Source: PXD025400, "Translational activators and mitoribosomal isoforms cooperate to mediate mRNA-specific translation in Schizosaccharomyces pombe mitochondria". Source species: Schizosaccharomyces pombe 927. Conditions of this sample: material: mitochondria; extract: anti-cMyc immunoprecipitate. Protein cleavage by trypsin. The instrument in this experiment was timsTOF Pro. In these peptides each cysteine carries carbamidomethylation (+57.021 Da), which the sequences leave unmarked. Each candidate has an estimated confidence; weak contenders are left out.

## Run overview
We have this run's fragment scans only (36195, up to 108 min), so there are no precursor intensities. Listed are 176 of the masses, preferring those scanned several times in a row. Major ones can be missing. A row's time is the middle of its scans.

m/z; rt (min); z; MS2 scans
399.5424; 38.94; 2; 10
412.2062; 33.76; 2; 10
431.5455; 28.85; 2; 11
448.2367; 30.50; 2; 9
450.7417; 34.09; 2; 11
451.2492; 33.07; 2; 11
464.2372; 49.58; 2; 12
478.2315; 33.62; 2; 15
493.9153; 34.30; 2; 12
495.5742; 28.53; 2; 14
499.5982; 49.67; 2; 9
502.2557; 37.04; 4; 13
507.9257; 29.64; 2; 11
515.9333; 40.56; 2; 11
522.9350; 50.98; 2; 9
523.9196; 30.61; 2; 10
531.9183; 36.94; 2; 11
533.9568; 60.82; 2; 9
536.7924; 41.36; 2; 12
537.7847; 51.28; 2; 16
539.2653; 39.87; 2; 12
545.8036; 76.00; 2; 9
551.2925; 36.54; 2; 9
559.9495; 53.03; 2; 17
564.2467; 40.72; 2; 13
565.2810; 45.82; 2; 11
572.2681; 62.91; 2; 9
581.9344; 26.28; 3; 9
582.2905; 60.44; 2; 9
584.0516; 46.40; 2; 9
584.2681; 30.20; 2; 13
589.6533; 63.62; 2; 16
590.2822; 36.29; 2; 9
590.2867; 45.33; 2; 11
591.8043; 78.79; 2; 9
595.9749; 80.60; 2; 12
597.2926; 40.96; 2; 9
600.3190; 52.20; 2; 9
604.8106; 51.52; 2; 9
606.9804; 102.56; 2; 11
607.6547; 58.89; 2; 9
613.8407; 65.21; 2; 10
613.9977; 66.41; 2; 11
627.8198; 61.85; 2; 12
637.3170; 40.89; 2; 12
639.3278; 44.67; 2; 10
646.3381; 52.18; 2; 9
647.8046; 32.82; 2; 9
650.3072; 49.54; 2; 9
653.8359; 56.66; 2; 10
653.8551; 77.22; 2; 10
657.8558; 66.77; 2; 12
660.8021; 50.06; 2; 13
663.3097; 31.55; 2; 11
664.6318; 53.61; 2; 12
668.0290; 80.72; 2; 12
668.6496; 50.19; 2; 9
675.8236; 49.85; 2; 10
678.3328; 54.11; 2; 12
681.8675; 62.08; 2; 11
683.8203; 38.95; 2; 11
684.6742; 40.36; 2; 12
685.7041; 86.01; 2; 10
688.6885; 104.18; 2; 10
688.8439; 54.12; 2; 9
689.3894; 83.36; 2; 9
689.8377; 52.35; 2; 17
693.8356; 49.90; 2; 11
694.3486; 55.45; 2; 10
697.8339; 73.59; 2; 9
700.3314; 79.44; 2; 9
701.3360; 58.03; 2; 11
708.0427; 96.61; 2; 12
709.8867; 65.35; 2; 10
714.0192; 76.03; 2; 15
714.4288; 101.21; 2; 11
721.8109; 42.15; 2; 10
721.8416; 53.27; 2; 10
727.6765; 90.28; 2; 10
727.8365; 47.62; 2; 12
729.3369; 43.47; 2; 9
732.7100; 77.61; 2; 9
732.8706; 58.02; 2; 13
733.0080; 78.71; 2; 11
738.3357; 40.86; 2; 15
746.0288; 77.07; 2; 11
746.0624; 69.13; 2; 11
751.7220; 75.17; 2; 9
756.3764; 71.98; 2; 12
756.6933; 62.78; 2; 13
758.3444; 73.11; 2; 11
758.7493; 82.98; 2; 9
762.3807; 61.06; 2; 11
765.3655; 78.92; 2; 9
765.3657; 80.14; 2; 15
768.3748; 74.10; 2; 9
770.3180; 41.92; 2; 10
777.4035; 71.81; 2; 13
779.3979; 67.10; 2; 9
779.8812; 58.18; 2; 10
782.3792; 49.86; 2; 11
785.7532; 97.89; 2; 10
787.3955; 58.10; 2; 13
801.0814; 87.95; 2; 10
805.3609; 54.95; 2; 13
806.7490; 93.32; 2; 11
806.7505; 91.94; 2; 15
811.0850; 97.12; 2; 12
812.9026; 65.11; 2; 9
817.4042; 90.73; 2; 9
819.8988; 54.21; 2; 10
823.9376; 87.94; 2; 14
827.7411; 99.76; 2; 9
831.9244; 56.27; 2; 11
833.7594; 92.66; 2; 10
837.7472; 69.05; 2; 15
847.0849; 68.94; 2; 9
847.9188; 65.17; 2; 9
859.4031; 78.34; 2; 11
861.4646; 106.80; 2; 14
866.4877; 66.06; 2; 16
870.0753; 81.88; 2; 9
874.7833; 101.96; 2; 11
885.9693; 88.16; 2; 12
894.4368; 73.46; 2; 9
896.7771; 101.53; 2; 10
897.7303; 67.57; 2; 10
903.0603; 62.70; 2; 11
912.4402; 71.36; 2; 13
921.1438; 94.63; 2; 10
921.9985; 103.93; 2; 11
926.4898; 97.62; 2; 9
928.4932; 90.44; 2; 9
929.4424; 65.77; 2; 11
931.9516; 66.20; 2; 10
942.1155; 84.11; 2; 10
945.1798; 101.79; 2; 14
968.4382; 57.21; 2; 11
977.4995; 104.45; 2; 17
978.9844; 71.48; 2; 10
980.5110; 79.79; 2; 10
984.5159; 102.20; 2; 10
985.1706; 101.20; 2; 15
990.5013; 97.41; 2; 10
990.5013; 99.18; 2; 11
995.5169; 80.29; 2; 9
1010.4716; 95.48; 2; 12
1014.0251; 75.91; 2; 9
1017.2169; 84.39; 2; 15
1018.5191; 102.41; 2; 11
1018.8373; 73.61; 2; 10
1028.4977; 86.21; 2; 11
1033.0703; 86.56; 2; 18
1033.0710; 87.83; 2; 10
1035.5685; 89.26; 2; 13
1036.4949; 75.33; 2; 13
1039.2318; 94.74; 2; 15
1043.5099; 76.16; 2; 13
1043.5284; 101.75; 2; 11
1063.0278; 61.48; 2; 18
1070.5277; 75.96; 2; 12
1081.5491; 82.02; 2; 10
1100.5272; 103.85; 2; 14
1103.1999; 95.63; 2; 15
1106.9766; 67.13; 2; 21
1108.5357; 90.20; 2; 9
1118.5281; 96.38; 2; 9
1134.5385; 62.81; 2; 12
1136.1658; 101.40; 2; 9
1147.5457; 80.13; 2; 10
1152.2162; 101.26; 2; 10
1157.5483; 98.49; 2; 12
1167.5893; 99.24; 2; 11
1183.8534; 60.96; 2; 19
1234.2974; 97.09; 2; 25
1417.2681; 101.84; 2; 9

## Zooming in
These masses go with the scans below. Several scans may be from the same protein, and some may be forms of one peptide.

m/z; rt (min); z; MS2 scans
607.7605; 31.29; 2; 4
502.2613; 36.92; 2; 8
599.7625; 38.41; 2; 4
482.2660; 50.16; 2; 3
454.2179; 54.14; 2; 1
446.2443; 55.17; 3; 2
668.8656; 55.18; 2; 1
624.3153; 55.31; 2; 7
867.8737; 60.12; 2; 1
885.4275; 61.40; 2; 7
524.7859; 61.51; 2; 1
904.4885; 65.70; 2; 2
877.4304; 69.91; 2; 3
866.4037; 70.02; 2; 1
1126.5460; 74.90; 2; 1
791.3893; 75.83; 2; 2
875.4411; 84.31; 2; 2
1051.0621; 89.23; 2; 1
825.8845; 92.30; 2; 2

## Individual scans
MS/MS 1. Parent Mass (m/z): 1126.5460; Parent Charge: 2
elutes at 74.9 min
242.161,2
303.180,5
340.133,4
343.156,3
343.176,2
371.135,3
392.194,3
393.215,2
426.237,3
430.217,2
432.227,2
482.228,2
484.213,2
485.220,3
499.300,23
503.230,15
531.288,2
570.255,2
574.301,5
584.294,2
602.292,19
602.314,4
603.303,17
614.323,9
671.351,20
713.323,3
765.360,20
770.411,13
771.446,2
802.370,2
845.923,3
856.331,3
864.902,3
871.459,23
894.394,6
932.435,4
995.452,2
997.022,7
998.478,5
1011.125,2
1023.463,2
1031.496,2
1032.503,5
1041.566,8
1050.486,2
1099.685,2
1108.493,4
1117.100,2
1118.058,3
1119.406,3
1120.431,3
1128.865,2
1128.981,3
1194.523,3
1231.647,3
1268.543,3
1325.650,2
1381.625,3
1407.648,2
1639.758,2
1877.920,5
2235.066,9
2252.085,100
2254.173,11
Assigned peaks:
m/z 303.180: y2+ +QR
m/z 499.300: y4+ +PV
m/z 614.323: y5+ +D
m/z 671.351: y6+ +G
m/z 770.411: y7+ +V
m/z 871.459: y8+ +T
m/z 1041.566: y10+ +GL
m/z 1877.920: y17+
m/z 503.230: b4+
m/z 602.292: b5+ +V
m/z 765.360: b6+ +Y
m/z 894.394: b7+ +E
m/z 1023.463: b8+ +E
m/z 1268.543: b11+ +TSG
m/z 1381.625: b12+ +L
m/z 485.220: b4-H2O+
m/z 584.294: b5-H2O+
m/z 574.301: a5+
m/z 995.452: a8+
m/z 2252.085: parent+
Putative IDs:
1. CTIQVYEETSGLTVGDPVQR [very high]

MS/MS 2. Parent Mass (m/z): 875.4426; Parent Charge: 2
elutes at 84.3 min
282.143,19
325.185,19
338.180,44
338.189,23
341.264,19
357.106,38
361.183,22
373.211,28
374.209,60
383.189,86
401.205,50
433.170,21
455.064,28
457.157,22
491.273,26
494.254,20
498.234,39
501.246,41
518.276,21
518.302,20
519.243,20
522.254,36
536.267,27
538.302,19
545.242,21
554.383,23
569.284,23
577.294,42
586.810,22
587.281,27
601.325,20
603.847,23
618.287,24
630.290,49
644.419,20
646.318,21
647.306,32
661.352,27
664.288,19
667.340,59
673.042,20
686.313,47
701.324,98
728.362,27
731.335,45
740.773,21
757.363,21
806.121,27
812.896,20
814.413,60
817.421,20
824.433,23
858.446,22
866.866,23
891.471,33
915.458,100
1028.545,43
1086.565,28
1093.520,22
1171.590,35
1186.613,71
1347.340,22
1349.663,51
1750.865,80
Assigned peaks:
m/z 338.180: y2+ +YR
m/z 501.246: y3+ +Y
m/z 630.290: y4+ +E
m/z 701.324: y5+ +A
m/z 814.413: y6+ +L
m/z 915.458: y7+ +T
m/z 1028.545: y8+ +I
m/z 1186.613: y10+ +TG
m/z 1349.663: y11+ +Y
m/z 401.205: b4+
m/z 383.189: b4-H2O+
m/z 647.306: b6-H2O+
m/z 817.421: b8-H2O+
m/z 373.211: a4+
Putative IDs:
1. EASIYTGITLAEYYR [very high]

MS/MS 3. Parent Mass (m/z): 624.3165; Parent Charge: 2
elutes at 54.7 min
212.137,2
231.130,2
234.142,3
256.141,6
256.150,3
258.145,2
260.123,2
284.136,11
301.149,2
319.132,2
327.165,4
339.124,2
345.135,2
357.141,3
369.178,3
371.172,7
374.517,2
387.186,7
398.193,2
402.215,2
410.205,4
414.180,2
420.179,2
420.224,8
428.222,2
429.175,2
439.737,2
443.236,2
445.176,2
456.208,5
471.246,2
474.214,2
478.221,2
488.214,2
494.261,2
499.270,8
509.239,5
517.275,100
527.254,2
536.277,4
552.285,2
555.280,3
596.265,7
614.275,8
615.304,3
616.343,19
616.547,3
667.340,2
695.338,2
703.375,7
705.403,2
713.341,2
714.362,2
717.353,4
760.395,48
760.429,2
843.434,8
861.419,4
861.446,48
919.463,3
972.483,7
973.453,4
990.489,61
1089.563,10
Assigned peaks:
m/z 234.142: y2+ +SK
m/z 420.224: y3+ +W
m/z 517.275: y4+ +P
m/z 616.343: y5+ +V
m/z 703.375: y6+ +S
m/z 760.395: y7+ +G
m/z 861.446: y8+ +T
m/z 990.489: y9+ +E
m/z 1089.563: y10+ +V
m/z 258.145: b3+ +SAV
m/z 387.186: b4+ +E
m/z 402.215: y3-H2O+
m/z 499.270: y4-H2O+
m/z 843.434: y8-H2O+
m/z 972.483: y9-H2O+
m/z 973.453: y9-NH3+
m/z 536.277: y10-H2O++
m/z 369.178: b4-H2O+
m/z 614.275: b7-H2O+
m/z 713.341: b8-H2O+
m/z 615.304: parent-H2O++
m/z 256.141: internal-PW-CO
m/z 284.136: internal-PW
m/z 371.172: internal-PWS
Putative IDs:
1. SAVETGSVPWSK [very high]

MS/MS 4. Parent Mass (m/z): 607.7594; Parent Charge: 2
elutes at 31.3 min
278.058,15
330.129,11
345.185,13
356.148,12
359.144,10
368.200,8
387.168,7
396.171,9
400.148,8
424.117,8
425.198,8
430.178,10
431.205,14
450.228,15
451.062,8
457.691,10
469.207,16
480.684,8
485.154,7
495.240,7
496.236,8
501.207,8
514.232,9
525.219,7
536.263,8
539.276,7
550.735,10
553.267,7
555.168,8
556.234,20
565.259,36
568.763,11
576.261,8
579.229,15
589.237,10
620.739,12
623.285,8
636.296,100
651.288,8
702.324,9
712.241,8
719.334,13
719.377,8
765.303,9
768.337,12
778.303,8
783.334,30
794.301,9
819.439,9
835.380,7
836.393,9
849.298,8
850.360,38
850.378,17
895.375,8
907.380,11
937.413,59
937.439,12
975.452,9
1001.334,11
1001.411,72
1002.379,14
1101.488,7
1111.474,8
Assigned peaks:
m/z 450.228: y4+
m/z 565.259: y5+ +D
m/z 636.296: y6+ +A
m/z 783.334: y7+ +M(ox)
m/z 457.691: y8++ +M
m/z 1001.411: y9+ +S
m/z 501.207: y9++
m/z 550.735: y10++ +V
m/z 579.229: b5+
m/z 765.303: b7+ +AD
m/z 345.185: y3-H2O+
m/z 719.334: y7-CH4SO+
m/z 850.378: y8-CH4SO+
m/z 937.413: y9-CH4SO+
m/z 469.207: y9-CH4SO++
Putative IDs:
1. NVSMM(ox)ADSTSR [high]
2. NVSM(ox)MADSTSR [very low]

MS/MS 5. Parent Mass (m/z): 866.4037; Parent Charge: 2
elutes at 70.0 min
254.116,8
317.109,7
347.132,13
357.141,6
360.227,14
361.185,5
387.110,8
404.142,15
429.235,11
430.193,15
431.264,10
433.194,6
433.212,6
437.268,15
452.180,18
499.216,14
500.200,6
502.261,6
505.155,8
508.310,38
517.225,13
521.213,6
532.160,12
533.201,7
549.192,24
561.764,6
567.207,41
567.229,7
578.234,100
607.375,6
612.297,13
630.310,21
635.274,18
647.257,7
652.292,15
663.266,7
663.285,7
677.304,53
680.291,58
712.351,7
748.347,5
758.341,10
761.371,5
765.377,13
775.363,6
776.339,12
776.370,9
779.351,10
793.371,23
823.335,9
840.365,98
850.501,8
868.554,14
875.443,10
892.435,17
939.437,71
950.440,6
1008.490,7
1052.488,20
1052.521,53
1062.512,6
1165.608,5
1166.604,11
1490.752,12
Assigned peaks:
m/z 361.185: y3+ +GER
m/z 521.213: y4+ +C
m/z 578.234: y5+ +G
m/z 677.304: y6+ +V
m/z 840.365: y7+ +Y
m/z 939.437: y8+ +V
m/z 1052.521: y9+ +I
m/z 1165.608: y10+ +L
m/z 452.180: b4+
m/z 567.207: b5+ +D
m/z 680.291: b6+ +L
m/z 793.371: b7+ +I
m/z 892.435: b8+ +V
m/z 823.335: y7-NH3+
m/z 776.370: y14-NH3++
m/z 347.132: b3-H2O+
m/z 549.192: b5-H2O+
m/z 663.266: b6-NH3+
m/z 775.363: b7-H2O+
m/z 776.339: b7-NH3+
m/z 652.292: a6+
m/z 765.377: a7+
m/z 317.109: internal-NSD
m/z 404.142: internal-SNSD
m/z 429.235: internal-SDLI
m/z 430.193: internal-NSDL
Putative IDs:
1. YSNSDLIVYVGCGER [very high]

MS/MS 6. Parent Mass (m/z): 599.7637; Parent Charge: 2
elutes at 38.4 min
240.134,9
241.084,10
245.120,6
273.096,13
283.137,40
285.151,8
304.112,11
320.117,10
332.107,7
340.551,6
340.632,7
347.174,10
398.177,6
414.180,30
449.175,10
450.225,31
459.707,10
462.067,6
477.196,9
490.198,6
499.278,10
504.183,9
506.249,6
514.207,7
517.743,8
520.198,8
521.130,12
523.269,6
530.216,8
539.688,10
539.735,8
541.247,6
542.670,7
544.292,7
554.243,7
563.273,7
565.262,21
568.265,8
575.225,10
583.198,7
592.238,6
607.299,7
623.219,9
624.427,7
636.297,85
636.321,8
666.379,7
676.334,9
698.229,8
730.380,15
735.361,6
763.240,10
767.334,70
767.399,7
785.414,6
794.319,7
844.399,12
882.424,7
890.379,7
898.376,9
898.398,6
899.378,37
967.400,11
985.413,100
Relative to scan 4, the neutral mass is about 15.99 Da lighter. Recurring here: scan 4's y4+, y5+ and y6+. Shifted by that mass: that scan's y7+ to 767.334, y9+ to 985.413.
Assigned peaks:
m/z 450.225: y4+
m/z 565.262: y5+ +D
m/z 283.137: y5++
m/z 636.297: y6+ +A
m/z 767.334: y7+ +M
m/z 898.376: y8+ +M
m/z 985.413: y9+ +S
m/z 245.120: y2-NH3+
m/z 967.400: y9-H2O+
m/z 414.180: b4-H2O+
Putative IDs:
1. NVSMMADSTSR [very high]

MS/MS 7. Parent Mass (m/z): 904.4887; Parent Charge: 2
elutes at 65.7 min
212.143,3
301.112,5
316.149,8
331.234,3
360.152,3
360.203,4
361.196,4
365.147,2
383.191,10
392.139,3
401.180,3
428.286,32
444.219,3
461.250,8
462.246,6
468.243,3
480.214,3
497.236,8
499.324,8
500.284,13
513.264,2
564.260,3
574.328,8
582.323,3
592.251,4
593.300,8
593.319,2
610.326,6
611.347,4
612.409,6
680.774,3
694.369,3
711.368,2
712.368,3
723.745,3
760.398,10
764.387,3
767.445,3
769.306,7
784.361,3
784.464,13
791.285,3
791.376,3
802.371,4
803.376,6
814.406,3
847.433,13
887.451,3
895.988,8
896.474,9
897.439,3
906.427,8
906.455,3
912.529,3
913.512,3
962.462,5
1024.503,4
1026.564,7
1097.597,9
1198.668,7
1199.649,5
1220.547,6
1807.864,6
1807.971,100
Assigned peaks:
m/z 360.203: y3+ +GQR
m/z 461.250: y4+ +T
m/z 574.328: y5+ +L
m/z 784.464: y7+ +PL
m/z 912.529: y8+ +Q
m/z 1026.564: y9+ +N
m/z 1097.597: y10+ +A
m/z 1198.668: y11+ +T
m/z 383.191: b4+
m/z 497.236: b5+ +N
m/z 610.326: b6+ +L
m/z 711.368: b7+ +T
m/z 1024.503: b10+ +ANQ
m/z 444.219: y4-NH3+
m/z 767.445: y7-NH3+
m/z 847.433: y16-NH3++
m/z 480.214: b5-NH3+
m/z 593.300: b6-NH3+
m/z 764.387: b8-H2O+
m/z 582.323: a6+
m/z 895.988: parent-NH3++
m/z 1807.971: parent+
Putative IDs:
1. PVADNLTANQPLLTGQR [very high]

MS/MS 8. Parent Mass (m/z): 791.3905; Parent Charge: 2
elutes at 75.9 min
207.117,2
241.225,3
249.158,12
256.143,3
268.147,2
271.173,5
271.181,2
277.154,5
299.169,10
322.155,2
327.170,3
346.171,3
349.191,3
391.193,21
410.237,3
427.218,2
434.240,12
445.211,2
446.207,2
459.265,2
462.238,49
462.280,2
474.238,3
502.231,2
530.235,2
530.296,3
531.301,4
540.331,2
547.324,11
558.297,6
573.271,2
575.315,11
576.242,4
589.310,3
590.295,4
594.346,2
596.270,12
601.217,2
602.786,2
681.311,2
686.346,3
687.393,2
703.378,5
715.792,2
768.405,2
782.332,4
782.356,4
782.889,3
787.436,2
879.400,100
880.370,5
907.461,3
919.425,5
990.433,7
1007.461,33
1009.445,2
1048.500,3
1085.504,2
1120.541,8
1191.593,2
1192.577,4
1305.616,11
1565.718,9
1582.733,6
Assigned peaks:
m/z 596.270: y4+
m/z 782.356: y5+ +W
m/z 879.400: y6+ +P
m/z 1007.461: y7+ +Q
m/z 1120.541: y8+ +L
m/z 1191.593: y9+ +A
m/z 1305.616: y10+ +N
m/z 277.154: b2+ +YI
m/z 391.193: b3+ +N
m/z 462.238: b4+ +A
m/z 575.315: b5+ +L
m/z 703.378: b6+ +Q
m/z 990.433: y7-NH3+
m/z 445.211: b4-NH3+
m/z 558.297: b5-NH3+
m/z 686.346: b6-NH3+
m/z 249.158: a2+
m/z 434.240: a4+
m/z 547.324: a5+
m/z 782.889: parent-NH3++
m/z 299.169: internal-INA
m/z 410.237: internal-ALQP
m/z 576.242: internal-PWYE
Putative IDs:
1. YINALQPWYEER [very high]

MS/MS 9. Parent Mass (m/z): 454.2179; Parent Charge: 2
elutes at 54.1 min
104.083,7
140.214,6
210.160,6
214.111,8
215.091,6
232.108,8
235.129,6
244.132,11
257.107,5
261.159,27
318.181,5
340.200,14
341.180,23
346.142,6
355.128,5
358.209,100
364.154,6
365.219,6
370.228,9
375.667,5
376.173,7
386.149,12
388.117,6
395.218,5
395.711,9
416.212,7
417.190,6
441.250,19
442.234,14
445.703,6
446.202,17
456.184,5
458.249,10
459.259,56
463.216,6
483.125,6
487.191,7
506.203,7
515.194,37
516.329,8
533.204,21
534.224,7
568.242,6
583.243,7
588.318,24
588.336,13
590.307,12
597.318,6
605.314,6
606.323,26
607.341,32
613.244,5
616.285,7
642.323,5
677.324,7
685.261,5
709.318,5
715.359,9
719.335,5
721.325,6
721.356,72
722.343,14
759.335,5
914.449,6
Assigned peaks:
m/z 261.159: y2+ +NK
m/z 358.209: y3+ +P
m/z 459.259: y4+ +T
m/z 606.323: y5+ +F
m/z 721.356: y6+ +D
m/z 244.132: y2-NH3+
m/z 340.200: y3-H2O+
m/z 341.180: y3-NH3+
m/z 441.250: y4-H2O+
m/z 442.234: y4-NH3+
m/z 588.318: y5-H2O+
m/z 445.703: parent-NH3++
m/z 346.142: internal-DFT-H2O
m/z 364.154: internal-DFT
Putative IDs:
1. WDFTPNK [very high]

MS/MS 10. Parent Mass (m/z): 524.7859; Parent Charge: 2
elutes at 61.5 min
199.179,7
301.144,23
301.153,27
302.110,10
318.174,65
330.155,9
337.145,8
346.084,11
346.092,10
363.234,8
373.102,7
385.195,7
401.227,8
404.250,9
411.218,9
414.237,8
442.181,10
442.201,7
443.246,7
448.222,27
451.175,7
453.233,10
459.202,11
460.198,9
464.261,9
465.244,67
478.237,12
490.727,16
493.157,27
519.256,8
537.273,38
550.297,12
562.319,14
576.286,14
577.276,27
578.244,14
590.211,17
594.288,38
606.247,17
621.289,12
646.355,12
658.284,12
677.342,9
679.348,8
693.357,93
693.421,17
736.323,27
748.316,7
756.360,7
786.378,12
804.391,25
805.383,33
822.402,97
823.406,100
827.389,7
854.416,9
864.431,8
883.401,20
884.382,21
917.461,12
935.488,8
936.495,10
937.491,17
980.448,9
Assigned peaks:
m/z 318.174: y3+ +NGK
m/z 465.244: y4+ +F
m/z 594.288: y5+ +E
m/z 693.357: y6+ +V
m/z 822.402: y7+ +E
m/z 935.488: y8+ +L
m/z 301.153: y3-NH3+
m/z 448.222: y4-NH3+
m/z 576.286: y5-H2O+
m/z 804.391: y7-H2O+
m/z 805.383: y7-NH3+
m/z 917.461: y8-H2O+
m/z 199.179: a2+
m/z 823.406: y7+ iso1
Putative IDs:
1. LLEVEFNGK [very high]

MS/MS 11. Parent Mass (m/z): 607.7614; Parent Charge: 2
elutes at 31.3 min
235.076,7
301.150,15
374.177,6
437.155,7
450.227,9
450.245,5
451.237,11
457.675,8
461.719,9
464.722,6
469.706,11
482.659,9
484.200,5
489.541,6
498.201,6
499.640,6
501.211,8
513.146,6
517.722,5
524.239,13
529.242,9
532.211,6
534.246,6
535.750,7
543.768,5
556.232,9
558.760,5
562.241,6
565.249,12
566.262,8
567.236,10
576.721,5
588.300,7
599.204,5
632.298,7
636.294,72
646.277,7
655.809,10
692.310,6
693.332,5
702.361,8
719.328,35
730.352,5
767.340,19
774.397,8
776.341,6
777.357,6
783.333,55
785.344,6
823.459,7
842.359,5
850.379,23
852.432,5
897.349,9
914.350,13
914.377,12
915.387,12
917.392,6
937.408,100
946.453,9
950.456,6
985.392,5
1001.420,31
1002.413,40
The same precursor as scan 4 and at about the same time. The peaks in common include scan 4's y4+, y5+, y6+, y7+, y9+ and y9++.
Assigned peaks:
m/z 450.227: y4+
m/z 565.249: y5+ +D
m/z 636.294: y6+ +A
m/z 783.333: y7+ +M(ox)
m/z 914.377: y8+ +M
m/z 1001.420: y9+ +S
m/z 501.211: y9++
m/z 301.150: b3+ +NVS
m/z 719.328: y7-CH4SO+
m/z 850.379: y8-CH4SO+
m/z 897.349: y8-NH3+
m/z 937.408: y9-CH4SO+
m/z 437.155: internal-SMM(ox)A
m/z 915.387: y8+ iso1
Putative IDs:
1. NVSMM(ox)ADSTSR [moderate]
2. NVSM(ox)MADSTSR [very low]

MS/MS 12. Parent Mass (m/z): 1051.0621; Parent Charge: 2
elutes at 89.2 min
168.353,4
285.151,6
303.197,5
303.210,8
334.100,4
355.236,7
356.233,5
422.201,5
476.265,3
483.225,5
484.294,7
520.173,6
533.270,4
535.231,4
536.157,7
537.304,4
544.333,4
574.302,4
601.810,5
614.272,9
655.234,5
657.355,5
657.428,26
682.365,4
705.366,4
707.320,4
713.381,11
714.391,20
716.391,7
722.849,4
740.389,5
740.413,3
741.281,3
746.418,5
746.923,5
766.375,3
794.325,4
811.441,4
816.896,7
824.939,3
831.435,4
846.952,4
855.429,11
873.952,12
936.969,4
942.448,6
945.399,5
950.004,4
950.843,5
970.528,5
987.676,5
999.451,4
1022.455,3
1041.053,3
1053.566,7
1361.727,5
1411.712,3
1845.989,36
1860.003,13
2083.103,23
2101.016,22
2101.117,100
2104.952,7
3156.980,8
Assigned peaks:
m/z 303.197: y3+ +VGK
m/z 657.428: y6+ +IQL
m/z 1361.727: y12+
m/z 873.952: y15++ +QQE
m/z 1860.003: y16+ +I
m/z 355.236: b3+ +QII
m/z 740.389: b6+ +QQE
m/z 855.429: b7+ +D
m/z 942.448: b8+ +S
m/z 2101.117: parent+
Putative IDs:
1. QIIQQEDSM(ox)LEIIQLVGK [high]

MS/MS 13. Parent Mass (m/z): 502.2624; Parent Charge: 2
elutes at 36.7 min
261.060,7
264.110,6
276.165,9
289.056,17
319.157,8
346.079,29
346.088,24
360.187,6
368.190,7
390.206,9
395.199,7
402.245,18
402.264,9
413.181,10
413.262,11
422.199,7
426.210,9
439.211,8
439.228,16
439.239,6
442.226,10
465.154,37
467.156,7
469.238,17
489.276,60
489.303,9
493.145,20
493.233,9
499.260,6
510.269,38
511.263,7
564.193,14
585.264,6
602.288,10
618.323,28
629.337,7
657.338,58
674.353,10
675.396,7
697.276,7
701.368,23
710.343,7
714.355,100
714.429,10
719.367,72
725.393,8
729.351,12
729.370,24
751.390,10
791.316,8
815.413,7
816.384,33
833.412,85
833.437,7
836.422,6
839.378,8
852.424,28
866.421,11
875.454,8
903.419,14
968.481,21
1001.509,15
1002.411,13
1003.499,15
Assigned peaks:
m/z 402.245: y3+ +LNR
m/z 489.276: y4+ +S
m/z 618.323: y5+ +E
m/z 719.367: y6+ +T
m/z 360.187: y6++
m/z 833.412: y7+ +N
m/z 701.368: y6-H2O+
m/z 816.384: y7-NH3+
m/z 368.190: b4-H2O+
Putative IDs:
1. GINTESLNR [very high]

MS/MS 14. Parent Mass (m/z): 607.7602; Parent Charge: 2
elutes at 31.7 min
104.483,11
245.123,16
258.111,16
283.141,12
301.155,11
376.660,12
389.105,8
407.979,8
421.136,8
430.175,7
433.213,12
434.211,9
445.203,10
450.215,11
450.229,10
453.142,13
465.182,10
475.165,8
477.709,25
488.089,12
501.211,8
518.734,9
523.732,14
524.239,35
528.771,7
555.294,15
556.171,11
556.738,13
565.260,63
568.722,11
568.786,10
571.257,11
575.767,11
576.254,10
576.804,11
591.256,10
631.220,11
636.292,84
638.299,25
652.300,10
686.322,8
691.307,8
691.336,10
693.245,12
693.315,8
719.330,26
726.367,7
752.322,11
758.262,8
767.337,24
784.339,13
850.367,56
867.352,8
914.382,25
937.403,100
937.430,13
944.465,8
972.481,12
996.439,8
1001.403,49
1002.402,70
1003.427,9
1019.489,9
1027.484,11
Same precursor as scan 4 and at about the same time. A modification may sit on another residue here, which would move the fragments between the two sites. Shared peaks include scan 4's y4+, y5+, y6+, y9+ and y9++.
Assigned peaks:
m/z 450.229: y4+
m/z 565.260: y5+ +D
m/z 636.292: y6+ +A
m/z 767.337: y7+ +M
m/z 914.382: y8+ +M(ox)
m/z 1001.403: y9+ +S
m/z 501.211: y9++
m/z 301.155: b3+ +NVS
m/z 245.123: y2-NH3+
m/z 937.403: y9-CH4SO+
m/z 283.141: b3-H2O+
m/z 430.175: b4-H2O+
m/z 575.767: parent-CH4SO++
m/z 465.182: internal-VSM(ox)M
Putative IDs:
1. NVSM(ox)MADSTSR [very high]

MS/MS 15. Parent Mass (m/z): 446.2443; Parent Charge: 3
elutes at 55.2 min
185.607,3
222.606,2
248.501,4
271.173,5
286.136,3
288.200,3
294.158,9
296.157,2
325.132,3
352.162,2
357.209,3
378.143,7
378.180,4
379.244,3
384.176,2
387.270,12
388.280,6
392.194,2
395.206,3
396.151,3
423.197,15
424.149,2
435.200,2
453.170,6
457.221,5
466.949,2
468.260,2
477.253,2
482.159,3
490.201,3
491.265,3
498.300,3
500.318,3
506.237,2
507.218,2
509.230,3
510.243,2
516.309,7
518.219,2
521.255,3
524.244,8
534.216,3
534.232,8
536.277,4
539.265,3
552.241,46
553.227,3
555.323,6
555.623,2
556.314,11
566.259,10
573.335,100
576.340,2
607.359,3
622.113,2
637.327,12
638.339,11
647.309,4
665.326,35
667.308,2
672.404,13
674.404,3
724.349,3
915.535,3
Assigned peaks:
m/z 288.200: y2+ +IR
m/z 387.270: y3+ +V
m/z 516.309: y4+ +E
m/z 573.335: y5+ +G
m/z 672.404: y6+ +V
m/z 294.158: b3+ +VGH
m/z 423.197: b4+ +E
m/z 552.241: b5+ +E
m/z 665.326: b6+ +L
m/z 271.173: y2-NH3+
m/z 498.300: y4-H2O+
m/z 555.323: y5-H2O+
m/z 556.314: y5-NH3+
m/z 534.232: b5-H2O+
m/z 647.309: b6-H2O+
m/z 395.206: a4+
m/z 524.244: a5+
m/z 637.327: a6+
m/z 378.143: internal-HEE-H2O
m/z 396.151: internal-HEE
m/z 453.170: internal-GHEE
Putative IDs:
1. VGHEELVGEVIR [very high]

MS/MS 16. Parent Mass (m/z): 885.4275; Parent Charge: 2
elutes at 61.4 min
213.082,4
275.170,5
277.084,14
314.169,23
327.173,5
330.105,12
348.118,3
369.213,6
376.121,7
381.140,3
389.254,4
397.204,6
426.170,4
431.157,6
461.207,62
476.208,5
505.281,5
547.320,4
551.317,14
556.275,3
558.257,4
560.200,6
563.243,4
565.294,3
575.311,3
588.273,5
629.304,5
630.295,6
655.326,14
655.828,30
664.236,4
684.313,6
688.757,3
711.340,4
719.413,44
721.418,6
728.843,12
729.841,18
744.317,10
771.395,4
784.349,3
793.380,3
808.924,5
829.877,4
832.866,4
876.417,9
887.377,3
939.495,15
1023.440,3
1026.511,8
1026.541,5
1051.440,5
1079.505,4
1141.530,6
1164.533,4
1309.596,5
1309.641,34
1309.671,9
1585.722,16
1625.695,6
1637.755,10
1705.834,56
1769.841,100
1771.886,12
Assigned peaks:
m/z 275.170: y3+ +GAK
m/z 551.317: y5+ +YL
m/z 719.413: y7+ +PA
m/z 939.495: y9+ +GY
m/z 1026.511: y10+ +S
m/z 1141.530: y11+ +D
m/z 1309.641: y13+ +PA
m/z 655.326: y13++
m/z 728.843: y14++ +M(ox)
m/z 1585.722: y15+ +E
m/z 314.169: b3+ +LAE
m/z 461.207: b4+ +M(ox)
m/z 558.257: b5+ +P
m/z 629.304: b6+ +A
m/z 744.317: b7+ +D
m/z 1051.440: b10+ +SGY
m/z 784.349: y15-H2O++
m/z 565.294: b6-CH4SO+
m/z 1023.440: a10+
m/z 876.417: parent-H2O++
m/z 1769.841: parent+
m/z 277.084: internal-EM(ox)
m/z 431.157: internal-M(ox)PAD
Putative IDs:
1. LAEM(ox)PADSGYPAYLGAK [very high]

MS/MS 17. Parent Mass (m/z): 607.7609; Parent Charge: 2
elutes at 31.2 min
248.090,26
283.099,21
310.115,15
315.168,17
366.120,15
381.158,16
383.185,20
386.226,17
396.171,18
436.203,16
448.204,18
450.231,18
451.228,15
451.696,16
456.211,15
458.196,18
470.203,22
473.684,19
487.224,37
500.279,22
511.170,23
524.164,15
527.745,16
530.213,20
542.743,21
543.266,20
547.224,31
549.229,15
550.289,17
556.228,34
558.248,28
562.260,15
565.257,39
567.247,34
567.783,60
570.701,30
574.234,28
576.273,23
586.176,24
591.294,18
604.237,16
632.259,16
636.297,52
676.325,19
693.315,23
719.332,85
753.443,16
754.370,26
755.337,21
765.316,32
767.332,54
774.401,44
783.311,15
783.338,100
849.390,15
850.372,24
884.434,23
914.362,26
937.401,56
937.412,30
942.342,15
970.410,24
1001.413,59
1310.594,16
Same precursor as scan 14. Shared peaks include that scan's y4+, y5+, y6+, y7+, y8+ and y9+.
Assigned peaks:
m/z 450.231: y4+
m/z 565.257: y5+ +D
m/z 636.297: y6+ +A
m/z 767.332: y7+ +M
m/z 914.362: y8+ +M(ox)
m/z 1001.413: y9+ +S
m/z 850.372: y8-CH4SO+
m/z 937.401: y9-CH4SO+
m/z 632.259: b6-H2O+
Putative IDs:
1. NVSM(ox)MADSTSR [low]
2. NVSMM(ox)ADSTSR [low]

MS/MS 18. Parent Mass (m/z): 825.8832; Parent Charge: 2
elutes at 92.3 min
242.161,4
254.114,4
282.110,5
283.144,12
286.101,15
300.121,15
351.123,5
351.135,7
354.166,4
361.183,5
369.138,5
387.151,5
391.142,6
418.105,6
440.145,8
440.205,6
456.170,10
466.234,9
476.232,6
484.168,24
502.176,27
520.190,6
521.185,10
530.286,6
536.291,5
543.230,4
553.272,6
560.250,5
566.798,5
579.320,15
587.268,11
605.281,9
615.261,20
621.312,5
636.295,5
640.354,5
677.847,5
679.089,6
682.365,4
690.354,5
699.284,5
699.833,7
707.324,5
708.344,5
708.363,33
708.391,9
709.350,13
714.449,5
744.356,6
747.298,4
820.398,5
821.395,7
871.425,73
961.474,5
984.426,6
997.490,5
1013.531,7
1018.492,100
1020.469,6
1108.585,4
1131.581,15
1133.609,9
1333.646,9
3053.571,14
Assigned peaks:
m/z 466.234: y4+
m/z 579.320: y5+ +L
m/z 708.363: y6+ +E
m/z 871.425: y7+ +Y
m/z 1018.492: y8+ +F
m/z 1131.581: y9+ +I
m/z 1333.646: y11+ +SD
m/z 520.190: b5+
m/z 690.354: y6-H2O+
m/z 300.121: b3-H2O+
m/z 387.151: b4-H2O+
m/z 502.176: b5-H2O+
m/z 615.261: b6-H2O+
m/z 553.272: internal-IFYE
Putative IDs:
1. ESTSDIFYELTSMK [very high]

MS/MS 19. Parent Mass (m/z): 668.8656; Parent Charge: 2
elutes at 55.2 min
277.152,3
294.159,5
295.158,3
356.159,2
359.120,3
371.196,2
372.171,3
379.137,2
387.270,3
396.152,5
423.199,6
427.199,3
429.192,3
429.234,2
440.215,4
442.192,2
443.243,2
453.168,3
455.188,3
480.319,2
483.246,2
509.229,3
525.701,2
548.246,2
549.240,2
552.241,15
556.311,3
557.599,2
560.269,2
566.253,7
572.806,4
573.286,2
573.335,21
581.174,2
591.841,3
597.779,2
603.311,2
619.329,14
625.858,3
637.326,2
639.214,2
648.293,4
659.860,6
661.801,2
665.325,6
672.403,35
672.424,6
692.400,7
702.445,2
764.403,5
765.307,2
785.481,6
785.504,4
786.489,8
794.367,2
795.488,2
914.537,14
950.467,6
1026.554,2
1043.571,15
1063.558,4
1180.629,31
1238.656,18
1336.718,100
The same neutral mass as scan 15, at another charge and at about the same time. The peaks in common include scan 15's b3+, b4+, b5+, b6+, y3+, y5+ and y6+.
Assigned peaks:
m/z 387.270: y3+ +VIR
m/z 573.335: y5+ +GE
m/z 672.403: y6+ +V
m/z 785.481: y7+ +L
m/z 914.537: y8+ +E
m/z 1043.571: y9+ +E
m/z 1180.629: y10+ +H
m/z 619.329: y11++ +G
m/z 294.159: b3+ +VGH
m/z 423.199: b4+ +E
m/z 552.241: b5+ +E
m/z 665.325: b6+ +L
m/z 764.403: b7+ +V
m/z 950.467: b9+ +GE
m/z 556.311: y5-NH3+
m/z 1026.554: y9-NH3+
m/z 572.806: b11-H2O++
m/z 637.326: a6+
m/z 659.860: parent-H2O++
m/z 1336.718: parent+
m/z 396.152: internal-HEE
Putative IDs:
1. VGHEELVGEVIR [very high]

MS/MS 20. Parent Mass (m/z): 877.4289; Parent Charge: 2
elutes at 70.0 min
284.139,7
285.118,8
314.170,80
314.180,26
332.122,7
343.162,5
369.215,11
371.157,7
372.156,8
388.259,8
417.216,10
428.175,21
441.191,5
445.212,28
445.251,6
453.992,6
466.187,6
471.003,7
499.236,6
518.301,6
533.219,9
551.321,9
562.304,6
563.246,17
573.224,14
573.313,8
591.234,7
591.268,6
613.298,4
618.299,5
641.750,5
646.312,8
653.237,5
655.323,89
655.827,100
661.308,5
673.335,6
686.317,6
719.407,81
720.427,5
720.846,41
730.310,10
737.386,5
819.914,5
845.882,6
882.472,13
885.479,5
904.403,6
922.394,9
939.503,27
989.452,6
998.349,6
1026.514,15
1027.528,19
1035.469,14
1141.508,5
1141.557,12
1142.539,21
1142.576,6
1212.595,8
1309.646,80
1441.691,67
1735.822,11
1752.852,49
Compared with scan 16, this peptide measures about 16.00 Da lighter. Shared peaks include that scan's b3+, y5+, y7+, y9+, y10+, y13+ and y13++. Shifted by that mass, divided by the ion's charge: that scan's b4+ to 445.212, b6+ to 613.298, y14++ to 720.846.
Assigned peaks:
m/z 388.259: y4+
m/z 551.321: y5+ +Y
m/z 719.407: y7+ +PA
m/z 882.472: y8+ +Y
m/z 939.503: y9+ +G
m/z 1026.514: y10+ +S
m/z 1141.557: y11+ +D
m/z 1212.595: y12+ +A
m/z 1309.646: y13+ +P
m/z 655.323: y13++
m/z 720.846: y14++ +M
m/z 314.170: b3+ +LAE
m/z 445.212: b4+ +M
m/z 613.298: b6+ +PA
m/z 646.312: y13-H2O++
m/z 417.216: a4+
m/z 371.157: internal-PADS
m/z 428.175: internal-PADSG
m/z 655.827: y13++ iso1
Putative IDs:
1. LAEMPADSGYPAYLGAK [very high]

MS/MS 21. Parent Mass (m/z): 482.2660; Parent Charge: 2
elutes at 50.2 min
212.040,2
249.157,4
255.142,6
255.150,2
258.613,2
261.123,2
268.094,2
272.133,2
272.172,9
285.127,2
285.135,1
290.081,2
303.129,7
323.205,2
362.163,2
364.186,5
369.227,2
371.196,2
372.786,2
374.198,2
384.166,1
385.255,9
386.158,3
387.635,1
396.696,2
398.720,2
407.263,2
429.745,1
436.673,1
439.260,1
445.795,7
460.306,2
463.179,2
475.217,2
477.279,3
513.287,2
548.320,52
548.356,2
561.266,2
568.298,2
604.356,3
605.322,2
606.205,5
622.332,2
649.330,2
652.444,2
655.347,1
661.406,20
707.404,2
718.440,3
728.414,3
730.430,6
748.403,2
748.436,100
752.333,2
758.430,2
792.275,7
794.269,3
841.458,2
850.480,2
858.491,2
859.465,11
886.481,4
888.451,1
Assigned peaks:
m/z 272.172: y2+ +PR
m/z 385.255: y3+ +I
m/z 548.320: y4+ +Y
m/z 661.406: y5+ +I
m/z 748.436: y6+ +S
m/z 303.129: b3+ +SQS
m/z 255.142: y2-NH3+
m/z 730.430: y6-H2O+
m/z 858.491: y7-H2O+
m/z 859.465: y7-NH3+
m/z 429.745: y7-H2O++
m/z 561.266: b5-H2O+
m/z 364.186: internal-SIY
Putative IDs:
1. SQSIYIPR [very high]

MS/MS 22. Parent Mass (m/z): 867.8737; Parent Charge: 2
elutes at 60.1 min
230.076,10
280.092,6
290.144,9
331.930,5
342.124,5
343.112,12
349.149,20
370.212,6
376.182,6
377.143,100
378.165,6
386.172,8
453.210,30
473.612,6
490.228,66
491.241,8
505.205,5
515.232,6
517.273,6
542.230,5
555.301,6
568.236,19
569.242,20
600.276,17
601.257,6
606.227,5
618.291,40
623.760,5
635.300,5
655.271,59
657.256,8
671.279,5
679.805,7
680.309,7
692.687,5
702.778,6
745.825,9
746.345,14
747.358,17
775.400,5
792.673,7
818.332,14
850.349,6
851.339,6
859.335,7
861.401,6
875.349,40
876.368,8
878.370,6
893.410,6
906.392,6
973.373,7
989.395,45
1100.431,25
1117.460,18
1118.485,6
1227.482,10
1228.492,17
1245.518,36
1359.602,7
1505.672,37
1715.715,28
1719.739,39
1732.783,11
Assigned peaks:
m/z 290.144: y2+ +DR
m/z 453.210: y3+ +Y
m/z 568.236: y4+ +D
m/z 655.271: y5+ +S
m/z 818.332: y6+ +Y
m/z 875.349: y7+ +G
m/z 989.395: y8+ +N
m/z 1117.460: y9+ +Q
m/z 1245.518: y10+ +Q
m/z 679.805: y11++ +L
m/z 1505.672: y12+ +F
m/z 230.076: b2+ +ND
m/z 377.143: b3+ +F
m/z 490.228: b4+ +L
m/z 618.291: b5+ +Q
m/z 746.345: b6+ +Q
m/z 1100.431: y9-NH3+
m/z 1227.482: y10-H2O+
m/z 1228.492: y10-NH3+
m/z 671.279: y11-NH3++
m/z 600.276: b5-H2O+
m/z 601.257: b5-NH3+
m/z 349.149: a3+
m/z 680.309: y11++ iso1
Putative IDs:
1. NDFLQQNGYSDYDR [very high]

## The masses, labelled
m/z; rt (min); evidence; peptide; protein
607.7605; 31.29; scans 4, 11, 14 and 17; NVSM(ox)MADSTSR; vma1
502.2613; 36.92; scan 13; GINTESLNR; vma1
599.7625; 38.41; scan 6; NVSMMADSTSR; vma1
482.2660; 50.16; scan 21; SQSIYIPR; vma1
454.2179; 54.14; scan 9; WDFTPNK; vma1
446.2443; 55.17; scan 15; VGHEELVGEVIR; vma1
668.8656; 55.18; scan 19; VGHEELVGEVIR; vma1
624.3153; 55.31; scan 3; SAVETGSVPWSK; vma1
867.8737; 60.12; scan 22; NDFLQQNGYSDYDR; vma1
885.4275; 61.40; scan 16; LAEM(ox)PADSGYPAYLGAK; vma1
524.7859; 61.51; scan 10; LLEVEFNGK; vma1
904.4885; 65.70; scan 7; PVADNLTANQPLLTGQR; vma1
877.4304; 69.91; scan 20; LAEMPADSGYPAYLGAK; vma1
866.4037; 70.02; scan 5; YSNSDLIVYVGCGER; vma1
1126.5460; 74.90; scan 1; CTIQVYEETSGLTVGDPVQR; vma1
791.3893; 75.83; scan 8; YINALQPWYEER; vma1
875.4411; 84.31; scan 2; EASIYTGITLAEYYR; vma1
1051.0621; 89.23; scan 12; QIIQQEDSM(ox)LEIIQLVGK; vma1
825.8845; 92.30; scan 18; ESTSDIFYELTSMK; vma1

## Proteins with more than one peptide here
- Scans 1, 2, 3, 4, 5, 6, 7, 8, 9, 10, 11, 12, 13, 14, 15, 16, 17, 18, 19, 20, 21 and 22: 16 peptides of V-type proton ATPase catalytic subunit A (vma1, P31406). These scans cover residues 52-63, 69-88, 120-136, 140-146, 199-207, 224-240, 274-288, 332-346, 351-361, 373-389, 465-476, 489-506, 525-538, 561-572 and 575-588 of its 619 residues.